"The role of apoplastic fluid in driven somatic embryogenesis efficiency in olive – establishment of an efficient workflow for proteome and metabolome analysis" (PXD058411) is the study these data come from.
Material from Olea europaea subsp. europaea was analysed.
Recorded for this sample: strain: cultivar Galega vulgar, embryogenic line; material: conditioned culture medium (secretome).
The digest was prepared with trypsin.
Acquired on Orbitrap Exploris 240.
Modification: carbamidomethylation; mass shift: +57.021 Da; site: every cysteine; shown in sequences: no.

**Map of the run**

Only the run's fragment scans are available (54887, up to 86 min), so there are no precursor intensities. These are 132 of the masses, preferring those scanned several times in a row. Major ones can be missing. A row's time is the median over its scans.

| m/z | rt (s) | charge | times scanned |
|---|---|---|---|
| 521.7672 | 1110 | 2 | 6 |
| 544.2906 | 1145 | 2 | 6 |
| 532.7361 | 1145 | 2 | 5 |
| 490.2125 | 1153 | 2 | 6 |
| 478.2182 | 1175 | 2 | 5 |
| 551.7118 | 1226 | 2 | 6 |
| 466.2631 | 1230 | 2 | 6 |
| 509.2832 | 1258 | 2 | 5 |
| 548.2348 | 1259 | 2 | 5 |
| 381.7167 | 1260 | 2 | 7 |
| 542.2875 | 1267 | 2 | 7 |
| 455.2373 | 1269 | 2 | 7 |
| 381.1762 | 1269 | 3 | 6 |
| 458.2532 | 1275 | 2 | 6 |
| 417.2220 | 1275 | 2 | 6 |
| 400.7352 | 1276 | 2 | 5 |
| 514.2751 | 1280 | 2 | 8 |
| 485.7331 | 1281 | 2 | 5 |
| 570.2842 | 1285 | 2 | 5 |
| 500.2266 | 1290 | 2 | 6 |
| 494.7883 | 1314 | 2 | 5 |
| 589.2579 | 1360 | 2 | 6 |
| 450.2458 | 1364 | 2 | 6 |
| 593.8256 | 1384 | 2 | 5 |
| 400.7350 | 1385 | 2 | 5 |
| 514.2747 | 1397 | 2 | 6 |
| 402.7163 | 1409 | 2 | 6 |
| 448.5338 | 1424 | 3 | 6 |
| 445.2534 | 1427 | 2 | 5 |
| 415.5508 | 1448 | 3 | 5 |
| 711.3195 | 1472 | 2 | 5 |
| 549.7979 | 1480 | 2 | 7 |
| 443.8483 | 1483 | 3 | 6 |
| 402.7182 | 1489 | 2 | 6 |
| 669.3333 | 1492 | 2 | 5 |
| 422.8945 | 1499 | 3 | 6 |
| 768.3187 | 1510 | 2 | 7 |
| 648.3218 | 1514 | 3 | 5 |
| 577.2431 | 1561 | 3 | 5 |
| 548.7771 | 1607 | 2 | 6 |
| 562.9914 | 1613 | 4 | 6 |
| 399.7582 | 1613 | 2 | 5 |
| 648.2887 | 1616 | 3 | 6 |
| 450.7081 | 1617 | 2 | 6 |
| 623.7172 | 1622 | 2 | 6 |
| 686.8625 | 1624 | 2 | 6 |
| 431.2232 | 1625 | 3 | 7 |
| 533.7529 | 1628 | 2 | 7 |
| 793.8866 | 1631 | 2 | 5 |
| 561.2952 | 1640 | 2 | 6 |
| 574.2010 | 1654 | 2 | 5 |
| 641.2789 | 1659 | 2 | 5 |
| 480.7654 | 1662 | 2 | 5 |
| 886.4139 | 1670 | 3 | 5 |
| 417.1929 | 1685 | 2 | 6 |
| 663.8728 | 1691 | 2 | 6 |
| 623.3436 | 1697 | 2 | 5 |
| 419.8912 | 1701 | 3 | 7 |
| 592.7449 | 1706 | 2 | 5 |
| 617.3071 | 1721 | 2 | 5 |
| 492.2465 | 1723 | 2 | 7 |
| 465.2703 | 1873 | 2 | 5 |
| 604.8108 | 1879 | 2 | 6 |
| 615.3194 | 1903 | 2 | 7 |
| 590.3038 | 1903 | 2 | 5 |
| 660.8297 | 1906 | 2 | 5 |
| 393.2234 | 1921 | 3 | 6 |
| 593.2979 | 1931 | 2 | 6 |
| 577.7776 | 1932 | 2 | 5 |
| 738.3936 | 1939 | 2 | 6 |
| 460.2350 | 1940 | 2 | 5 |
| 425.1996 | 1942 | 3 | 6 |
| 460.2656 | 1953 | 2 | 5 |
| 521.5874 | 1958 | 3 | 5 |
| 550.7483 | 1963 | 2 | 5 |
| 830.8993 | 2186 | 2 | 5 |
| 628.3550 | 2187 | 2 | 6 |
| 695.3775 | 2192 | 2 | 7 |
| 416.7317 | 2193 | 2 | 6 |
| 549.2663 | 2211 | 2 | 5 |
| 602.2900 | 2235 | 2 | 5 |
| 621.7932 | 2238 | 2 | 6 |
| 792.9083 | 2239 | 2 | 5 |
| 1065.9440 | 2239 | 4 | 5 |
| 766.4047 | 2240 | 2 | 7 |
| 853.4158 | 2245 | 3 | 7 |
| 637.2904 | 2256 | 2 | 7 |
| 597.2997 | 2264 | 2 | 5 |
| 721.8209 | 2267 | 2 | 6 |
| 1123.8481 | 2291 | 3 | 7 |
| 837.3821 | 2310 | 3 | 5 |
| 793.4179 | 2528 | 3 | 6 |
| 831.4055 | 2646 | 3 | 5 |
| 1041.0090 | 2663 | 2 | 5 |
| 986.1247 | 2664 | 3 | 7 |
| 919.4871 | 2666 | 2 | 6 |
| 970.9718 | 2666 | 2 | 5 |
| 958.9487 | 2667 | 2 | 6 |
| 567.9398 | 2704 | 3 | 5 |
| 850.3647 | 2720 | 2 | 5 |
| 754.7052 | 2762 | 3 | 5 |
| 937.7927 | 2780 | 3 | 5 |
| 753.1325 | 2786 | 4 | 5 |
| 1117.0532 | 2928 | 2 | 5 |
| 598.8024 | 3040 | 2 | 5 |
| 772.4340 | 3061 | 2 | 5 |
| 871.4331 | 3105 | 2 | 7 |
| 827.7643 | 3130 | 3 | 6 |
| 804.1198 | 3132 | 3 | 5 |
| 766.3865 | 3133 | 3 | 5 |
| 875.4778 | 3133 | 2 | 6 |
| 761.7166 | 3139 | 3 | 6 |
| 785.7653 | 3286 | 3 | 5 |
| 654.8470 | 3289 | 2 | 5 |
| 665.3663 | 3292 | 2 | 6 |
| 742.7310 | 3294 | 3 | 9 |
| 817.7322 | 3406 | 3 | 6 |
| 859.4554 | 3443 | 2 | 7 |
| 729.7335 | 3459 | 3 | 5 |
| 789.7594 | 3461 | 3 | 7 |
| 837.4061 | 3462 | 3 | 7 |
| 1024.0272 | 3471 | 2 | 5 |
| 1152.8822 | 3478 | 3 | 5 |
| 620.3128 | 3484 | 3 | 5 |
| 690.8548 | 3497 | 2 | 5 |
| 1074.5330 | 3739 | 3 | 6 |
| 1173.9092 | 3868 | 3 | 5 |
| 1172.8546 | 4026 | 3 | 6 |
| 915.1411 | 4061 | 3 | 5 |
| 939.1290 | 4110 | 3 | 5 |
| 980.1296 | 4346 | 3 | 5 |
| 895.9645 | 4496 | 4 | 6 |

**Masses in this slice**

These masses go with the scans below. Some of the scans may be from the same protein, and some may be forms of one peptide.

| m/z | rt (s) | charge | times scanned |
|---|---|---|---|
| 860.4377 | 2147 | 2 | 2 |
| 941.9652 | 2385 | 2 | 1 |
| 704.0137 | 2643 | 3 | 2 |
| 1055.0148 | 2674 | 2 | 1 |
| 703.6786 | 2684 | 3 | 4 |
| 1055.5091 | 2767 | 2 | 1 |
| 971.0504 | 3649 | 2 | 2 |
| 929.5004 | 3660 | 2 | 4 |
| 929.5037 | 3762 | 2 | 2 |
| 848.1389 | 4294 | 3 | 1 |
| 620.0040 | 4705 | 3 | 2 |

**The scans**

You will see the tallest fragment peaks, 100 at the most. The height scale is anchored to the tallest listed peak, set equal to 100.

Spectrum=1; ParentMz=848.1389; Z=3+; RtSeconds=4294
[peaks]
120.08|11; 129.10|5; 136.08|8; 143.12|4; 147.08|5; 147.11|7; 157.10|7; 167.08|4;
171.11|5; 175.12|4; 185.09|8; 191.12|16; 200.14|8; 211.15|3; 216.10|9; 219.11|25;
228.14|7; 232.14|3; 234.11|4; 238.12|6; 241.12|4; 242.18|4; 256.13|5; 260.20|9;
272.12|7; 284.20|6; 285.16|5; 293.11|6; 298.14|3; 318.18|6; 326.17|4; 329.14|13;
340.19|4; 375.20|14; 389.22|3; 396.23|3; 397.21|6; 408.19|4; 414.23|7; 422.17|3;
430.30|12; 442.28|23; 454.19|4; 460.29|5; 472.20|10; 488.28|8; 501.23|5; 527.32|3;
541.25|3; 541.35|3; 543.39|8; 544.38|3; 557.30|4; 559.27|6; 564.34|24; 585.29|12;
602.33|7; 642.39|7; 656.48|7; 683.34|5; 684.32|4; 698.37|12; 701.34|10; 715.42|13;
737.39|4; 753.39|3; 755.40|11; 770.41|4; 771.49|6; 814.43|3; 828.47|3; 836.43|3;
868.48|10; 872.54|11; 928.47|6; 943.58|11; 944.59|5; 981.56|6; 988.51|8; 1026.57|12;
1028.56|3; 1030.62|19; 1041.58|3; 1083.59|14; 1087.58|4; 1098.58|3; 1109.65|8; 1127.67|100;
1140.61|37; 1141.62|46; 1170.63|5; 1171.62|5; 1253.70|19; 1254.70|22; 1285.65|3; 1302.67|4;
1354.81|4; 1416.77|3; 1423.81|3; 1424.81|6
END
Best hit: AFVGINIGTDVTNLPSATDIIGILK, near certain
Ions assigned: 1127.67: y11; 219.11: b2; 564.34: y11++; 1030.62: y10; 191.12: a2; 375.20: b4; 715.42: b7; 585.29: b6-NH3; 430.30: y4; 755.40: b8-NH3; 943.58: y9; 120.08: imm(F); 872.54: y8; 216.10: int. TN; 260.20: y2; 543.39: y5; 988.51: b10; 200.14: int. IN-CO; 1109.65: y11-H2O; 185.09: int. PS; 488.28: b5; 228.14: int. IN; 157.10: int. VG; 147.11: y1; 602.33: b6; 656.48: y6; 318.18: b3; 238.12: int. PSA-H2O; 771.49: y7; 284.20: int. IIG; 285.16: int. GIN; 460.29: a5; 1170.63: b12-H2O; 171.11: int. GI; 129.10: y1-H2O; 256.13: int. PSA; 143.12: int. GI-CO; 1087.58: b11; 1302.67: b13; 167.08: int. PS-H2O; 1354.81: y13; 242.18: y2-H2O; 1285.65: b13-NH3; 211.15: int. LP

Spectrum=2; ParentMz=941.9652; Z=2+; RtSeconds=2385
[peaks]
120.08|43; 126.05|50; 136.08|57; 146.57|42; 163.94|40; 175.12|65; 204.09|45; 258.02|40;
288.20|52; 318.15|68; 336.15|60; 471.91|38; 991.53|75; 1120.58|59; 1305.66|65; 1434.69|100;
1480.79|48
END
Best hit: YATIENAETFNNNLIR, very likely
Ions assigned: 1434.69: y12; 991.53: y8; 318.15: b3-H2O; 1305.66: y11; 175.12: y1; 336.15: b3; 1120.58: y9; 136.08: imm(Y); 288.20: y2; 120.08: imm(F)

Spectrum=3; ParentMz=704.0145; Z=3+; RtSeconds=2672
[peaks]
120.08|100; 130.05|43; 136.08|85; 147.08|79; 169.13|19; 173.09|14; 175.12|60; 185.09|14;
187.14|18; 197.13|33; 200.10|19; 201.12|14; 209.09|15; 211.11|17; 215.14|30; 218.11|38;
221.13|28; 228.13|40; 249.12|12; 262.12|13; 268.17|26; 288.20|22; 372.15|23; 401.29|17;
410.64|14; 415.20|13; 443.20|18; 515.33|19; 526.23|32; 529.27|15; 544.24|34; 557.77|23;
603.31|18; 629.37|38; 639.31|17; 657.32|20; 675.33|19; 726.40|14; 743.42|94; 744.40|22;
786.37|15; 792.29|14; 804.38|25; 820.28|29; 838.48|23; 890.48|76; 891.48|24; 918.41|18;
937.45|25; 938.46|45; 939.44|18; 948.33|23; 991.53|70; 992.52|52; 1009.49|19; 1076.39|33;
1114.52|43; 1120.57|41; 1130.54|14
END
Best hit: EPYATIENAETFNNNLIR at M+1, near certain
Ions assigned: 120.08: imm(F); 743.42: y6; 136.08: imm(Y); 890.48: y7; 991.53: y8; 175.12: y1; 1120.57: y9; 228.13: int. NL; 629.37: y5; 544.24: b5-H2O; 197.13: int. TI-H2O; 215.14: int. TI; 221.13: int. TF-CO; 804.38: b7; 372.15: b3-H2O; 288.20: y2; 657.32: b6-H2O; 675.33: b6; 515.33: y4; 443.20: b4-H2O; 918.41: b8; 187.14: int. TI-CO; 401.29: y3; 209.09: b2-H2O; 786.37: b7-H2O; 726.40: y6-NH3; 173.09: int. AT; 262.12: int. FN; 249.12: int. TF

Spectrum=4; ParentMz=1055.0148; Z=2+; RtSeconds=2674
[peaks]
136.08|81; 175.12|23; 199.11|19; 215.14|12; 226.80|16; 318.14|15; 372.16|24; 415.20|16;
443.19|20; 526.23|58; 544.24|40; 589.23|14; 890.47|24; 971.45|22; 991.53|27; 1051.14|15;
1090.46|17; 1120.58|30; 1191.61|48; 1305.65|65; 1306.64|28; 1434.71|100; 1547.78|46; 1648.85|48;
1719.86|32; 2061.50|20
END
Against scan 2, this peptide measures about 226.10 Da heavier. Recurring here: that scan's y1, y8, y9, y11 and y12.
Best hit: EPYATIENAETFNNNLIR, near certain
Ions assigned: 1434.71: y12; 136.08: imm(Y); 1305.65: y11; 1648.85: y14; 1191.61: y10; 1547.78: y13; 544.24: b5-H2O; 1719.86: y15; 1120.58: y9; 991.53: y8; 372.16: b3-H2O; 175.12: y1; 971.45: b9-H2O; 443.19: b4-H2O; 199.11: a2; 215.14: int. TI

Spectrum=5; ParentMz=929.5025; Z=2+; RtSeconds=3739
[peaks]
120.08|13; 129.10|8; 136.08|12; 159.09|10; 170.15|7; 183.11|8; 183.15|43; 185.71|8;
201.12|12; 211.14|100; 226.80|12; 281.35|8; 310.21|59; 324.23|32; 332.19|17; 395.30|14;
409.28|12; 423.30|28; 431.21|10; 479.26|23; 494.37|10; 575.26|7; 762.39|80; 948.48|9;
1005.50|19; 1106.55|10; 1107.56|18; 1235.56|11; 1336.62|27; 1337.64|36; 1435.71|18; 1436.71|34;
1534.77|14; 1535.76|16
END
Best hit: IPIVVTETGWPWFGGAK, near certain
Ions assigned: 211.14: b2; 762.39: y7; 310.21: int. PIV; 183.15: a2; 1337.64: y12 iso1; 324.23: b3; 423.30: b4; 1336.62: y12; 479.26: y5; 1005.50: y9; 1435.71: y13; 332.19: y4; 1535.76: y14 iso1; 1534.77: y14; 395.30: a4; 120.08: imm(F); 201.12: y2-NH3; 409.28: int. PIVV; 1235.56: y11; 431.21: int. PWF; 159.09: imm(W); 1106.55: y10; 948.48: y8; 129.10: y1-H2O

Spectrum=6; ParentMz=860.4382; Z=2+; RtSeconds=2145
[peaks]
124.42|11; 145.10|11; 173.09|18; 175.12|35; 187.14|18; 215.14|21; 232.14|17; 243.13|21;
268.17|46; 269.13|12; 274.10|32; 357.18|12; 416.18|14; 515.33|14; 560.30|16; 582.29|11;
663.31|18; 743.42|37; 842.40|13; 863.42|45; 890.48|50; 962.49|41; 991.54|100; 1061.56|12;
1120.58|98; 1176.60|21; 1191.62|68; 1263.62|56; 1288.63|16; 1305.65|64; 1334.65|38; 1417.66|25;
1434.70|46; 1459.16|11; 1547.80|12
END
Against scan 2, the neutral mass is about 163.05 Da lighter. Shared peaks include that scan's y1, y8, y9, y11 and y12.
Best hit: ATIENAETFNNNLIR, near certain
Ions assigned: 991.54: y8; 1120.58: y9; 1191.62: y10; 1305.65: y11; 890.48: y7; 1434.70: y12; 268.17: b3-H2O; 743.42: y6; 175.12: y1; 1417.66: y12-NH3; 243.13: int. IE; 215.14: int. TI; 187.14: int. TI-CO; 173.09: b2; 1288.63: y11-NH3; 416.18: int. NAET; 515.33: y4; 357.18: int. IEN; 1547.80: y13; 582.29: b6-H2O; 145.10: a2

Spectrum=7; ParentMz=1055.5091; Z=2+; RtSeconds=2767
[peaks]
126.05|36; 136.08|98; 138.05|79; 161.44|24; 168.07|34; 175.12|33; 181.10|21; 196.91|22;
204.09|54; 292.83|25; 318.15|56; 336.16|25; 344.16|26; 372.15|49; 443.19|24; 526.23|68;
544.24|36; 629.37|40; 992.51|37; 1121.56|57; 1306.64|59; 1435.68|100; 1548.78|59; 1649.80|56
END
Compared with scan 4, this peptide measures about 0.99 Da heavier. The peaks in common include that scan's y1. Shifted by that mass: scan 4's y8 to 992.51, y9 to 1121.56, y11 to 1306.64, y12 to 1435.68, y13 to 1548.78.
Best hit: EPYATIENAETFN[+0.9840]NNLIR, very likely
Ions assigned: 1435.68: y12; 136.08: imm(Y); 1306.64: y11; 1548.78: y13; 1121.56: y9; 1649.80: y14; 372.15: b3-H2O; 629.37: y5; 992.51: y8; 544.24: b5-H2O; 175.12: y1; 443.19: b4-H2O

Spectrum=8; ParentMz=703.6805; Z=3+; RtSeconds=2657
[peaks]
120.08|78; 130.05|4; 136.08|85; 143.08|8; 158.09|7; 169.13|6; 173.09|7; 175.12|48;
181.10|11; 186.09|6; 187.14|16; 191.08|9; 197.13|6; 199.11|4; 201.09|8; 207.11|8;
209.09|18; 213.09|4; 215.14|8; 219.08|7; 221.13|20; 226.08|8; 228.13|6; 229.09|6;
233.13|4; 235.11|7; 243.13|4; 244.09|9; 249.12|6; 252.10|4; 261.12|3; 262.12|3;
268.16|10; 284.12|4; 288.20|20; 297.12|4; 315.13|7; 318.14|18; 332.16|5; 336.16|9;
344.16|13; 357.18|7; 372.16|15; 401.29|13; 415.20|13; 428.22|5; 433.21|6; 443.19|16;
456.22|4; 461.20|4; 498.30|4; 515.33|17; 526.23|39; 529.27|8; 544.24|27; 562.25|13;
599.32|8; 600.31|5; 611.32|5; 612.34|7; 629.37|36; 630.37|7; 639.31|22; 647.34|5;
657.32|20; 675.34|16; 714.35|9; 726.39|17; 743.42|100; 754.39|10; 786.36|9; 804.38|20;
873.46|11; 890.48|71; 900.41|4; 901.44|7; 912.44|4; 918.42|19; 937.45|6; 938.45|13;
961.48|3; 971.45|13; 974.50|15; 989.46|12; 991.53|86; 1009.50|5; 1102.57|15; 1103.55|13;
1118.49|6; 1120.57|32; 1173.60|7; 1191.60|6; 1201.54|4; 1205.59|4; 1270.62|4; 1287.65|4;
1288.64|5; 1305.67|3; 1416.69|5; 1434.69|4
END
The same neutral mass as scan 4, at another charge and at about the same time. The peaks in common include scan 4's y1, y8, y9, y10 and y12.
Best hit: EPYATIENAETFNNNLIR, near certain
Ions assigned: 743.42: y6; 991.53: y8; 136.08: imm(Y); 120.08: imm(F); 890.48: y7; 175.12: y1; 629.37: y5; 1120.57: y9; 544.24: b5-H2O; 221.13: int. TF-CO; 288.20: y2; 657.32: b6-H2O; 804.38: b7; 918.42: b8; 318.14: int. YAT-H2O; 209.09: b2-H2O; 515.33: y4; 726.39: y6-NH3; 187.14: int. TI-CO; 443.19: b4-H2O; 675.34: b6; 372.16: b3-H2O; 974.50: y8-NH3; 1102.57: y9-H2O; 1103.55: y9-NH3; 971.45: b9-H2O; 562.25: b5; 401.29: y3; 989.46: b9; 873.46: y7-NH3; 786.36: b7-H2O; 244.09: int. EN; 336.16: int. YAT; 215.14: int. TI; 226.08: int. EN-H2O; 207.11: int. YA-CO; 201.09: int. AE; 158.09: y1-NH3; 1173.60: y10-H2O; 315.13: int. ENA; 173.09: int. AT; 357.18: int. IEN; 235.11: int. YA; 197.13: int. TI-H2O; 228.13: int. NL; 229.09: int. NN; 1191.60: y10; 186.09: int. NA; 249.12: int. TF; 1118.49: b10; 433.21: a4; 647.34: a6; 332.16: int. PYA; 1416.69: y12-H2O; 428.22: int. IENA; 498.30: y4-NH3; 297.12: int. ENA-H2O; 461.20: b4; 1287.65: y11-H2O; 199.11: a2; 900.41: b8-H2O; 243.13: int. IE; 1201.54: b11-H2O; 1434.69: y12; 233.13: int. PY-CO; 456.22: int. NNNL; 261.12: int. PY; 262.12: int. FN

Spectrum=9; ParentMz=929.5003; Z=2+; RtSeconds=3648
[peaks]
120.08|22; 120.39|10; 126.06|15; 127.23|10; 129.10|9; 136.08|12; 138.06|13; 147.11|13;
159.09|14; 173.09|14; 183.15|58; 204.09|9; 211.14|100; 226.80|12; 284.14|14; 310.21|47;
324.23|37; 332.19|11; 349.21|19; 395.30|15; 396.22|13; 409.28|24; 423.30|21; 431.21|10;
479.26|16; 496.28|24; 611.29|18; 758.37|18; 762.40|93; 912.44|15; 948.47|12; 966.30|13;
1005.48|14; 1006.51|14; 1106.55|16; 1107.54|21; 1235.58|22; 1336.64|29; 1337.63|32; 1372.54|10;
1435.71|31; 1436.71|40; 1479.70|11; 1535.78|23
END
Same precursor as scan 5, but 2 min earlier. Shared peaks include that scan's y5, y7, y8, y9, y10, y11, y12 and y13.
Best hit: IPIVVTETGWPWFGGAK, near certain
Ions assigned: 211.14: b2; 762.40: y7; 183.15: a2; 310.21: int. PIV; 1436.71: y13 iso1; 324.23: b3; 1435.71: y13; 1336.64: y12; 409.28: int. PIVV; 1235.58: y11; 120.08: imm(F); 423.30: b4; 479.26: y5; 1106.55: y10; 395.30: a4; 159.09: imm(W); 284.14: int. WP; 1005.48: y9; 147.11: y1; 948.47: y8; 332.19: y4; 431.21: int. PWF; 129.10: y1-H2O

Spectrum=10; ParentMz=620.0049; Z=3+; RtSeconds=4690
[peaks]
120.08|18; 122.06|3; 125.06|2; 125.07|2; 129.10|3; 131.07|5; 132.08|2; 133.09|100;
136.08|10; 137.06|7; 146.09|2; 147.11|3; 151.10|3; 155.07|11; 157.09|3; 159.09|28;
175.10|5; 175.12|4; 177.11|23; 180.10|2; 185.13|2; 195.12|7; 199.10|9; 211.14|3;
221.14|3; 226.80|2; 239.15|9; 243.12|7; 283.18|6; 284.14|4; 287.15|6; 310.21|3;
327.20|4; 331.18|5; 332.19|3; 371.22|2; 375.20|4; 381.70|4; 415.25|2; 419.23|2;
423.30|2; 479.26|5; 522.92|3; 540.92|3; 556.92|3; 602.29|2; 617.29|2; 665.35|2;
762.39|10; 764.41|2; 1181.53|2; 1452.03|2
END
Same neutral mass as scan 5, at another charge, but 16 min later. Shared peaks include scan 5's b2, b4, y4, y5 and y7.
Best hit: IPIVVTETGWPWFGGAK, very likely
Ions assigned: 159.09: imm(W); 120.08: imm(F); 762.39: y7; 479.26: y5; 381.70: y7++; 211.14: b2; 310.21: int. PIV; 332.19: y4; 147.11: y1; 129.10: y1-H2O; 665.35: y6; 423.30: b4

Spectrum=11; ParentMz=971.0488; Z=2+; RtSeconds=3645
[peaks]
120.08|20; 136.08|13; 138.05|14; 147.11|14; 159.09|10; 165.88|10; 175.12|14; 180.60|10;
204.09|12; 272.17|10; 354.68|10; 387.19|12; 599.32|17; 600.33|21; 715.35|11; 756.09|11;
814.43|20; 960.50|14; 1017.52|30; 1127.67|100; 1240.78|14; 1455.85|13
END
Relative to scan 1, the neutral mass is about 601.31 Da lighter. Recurring here: that scan's y1 and y11. Shifted by that mass: that scan's b10 to 387.19 (b4 here).
Best hit: IGTDVTNLPSATDIIGILK, very likely
Ions assigned: 1127.67: y11; 814.43: b8; 147.11: y1; 1240.78: y12; 1455.85: y14; 387.19: b4

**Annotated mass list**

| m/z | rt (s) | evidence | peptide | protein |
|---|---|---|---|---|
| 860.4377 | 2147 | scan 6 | ATIENAETFNNNLIR | Glucan endo-1,3-beta-glucosidase 4-like (A0A8S0S9H9) |
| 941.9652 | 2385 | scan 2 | YATIENAETFNNNLIR | Glucan endo-1,3-beta-glucosidase 4-like (A0A8S0S9H9) |
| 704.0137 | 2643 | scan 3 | EPYATIENAETFNNNLIR at M+1 | Glucan endo-1,3-beta-glucosidase 4-like (A0A8S0S9H9) |
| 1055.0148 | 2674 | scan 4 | EPYATIENAETFNNNLIR | Glucan endo-1,3-beta-glucosidase 4-like (A0A8S0S9H9) |
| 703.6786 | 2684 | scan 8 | EPYATIENAETFNNNLIR | Glucan endo-1,3-beta-glucosidase 4-like (A0A8S0S9H9) |
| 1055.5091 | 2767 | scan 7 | EPYATIENAETFN[+0.9840]NNLIR | Glucan endo-1,3-beta-glucosidase 4-like (A0A8S0S9H9) |
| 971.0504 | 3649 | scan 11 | IGTDVTNLPSATDIIGILK | Glucan endo-1,3-beta-glucosidase 4-like (A0A8S0S9H9) |
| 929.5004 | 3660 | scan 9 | IPIVVTETGWPWFGGAK | Glucan endo-1,3-beta-glucosidase 4-like (A0A8S0S9H9) |
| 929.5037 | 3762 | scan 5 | IPIVVTETGWPWFGGAK | Glucan endo-1,3-beta-glucosidase 4-like (A0A8S0S9H9) |
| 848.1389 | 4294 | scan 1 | AFVGINIGTDVTNLPSATDIIGILK | Glucan endo-1,3-beta-glucosidase 4-like (A0A8S0S9H9) |
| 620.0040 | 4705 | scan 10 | IPIVVTETGWPWFGGAK | Glucan endo-1,3-beta-glucosidase 4-like (A0A8S0S9H9) |

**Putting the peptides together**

- Scans 1, 2, 3, 4, 5, 6, 7, 8, 9, 10 and 11: 6 peptides of Glucan endo-1,3-beta-glucosidase 4-like (OLEA9_A109095, A0A8S0S9H9). These scans cover residues 23-47 and 158-192 of its 392 residues.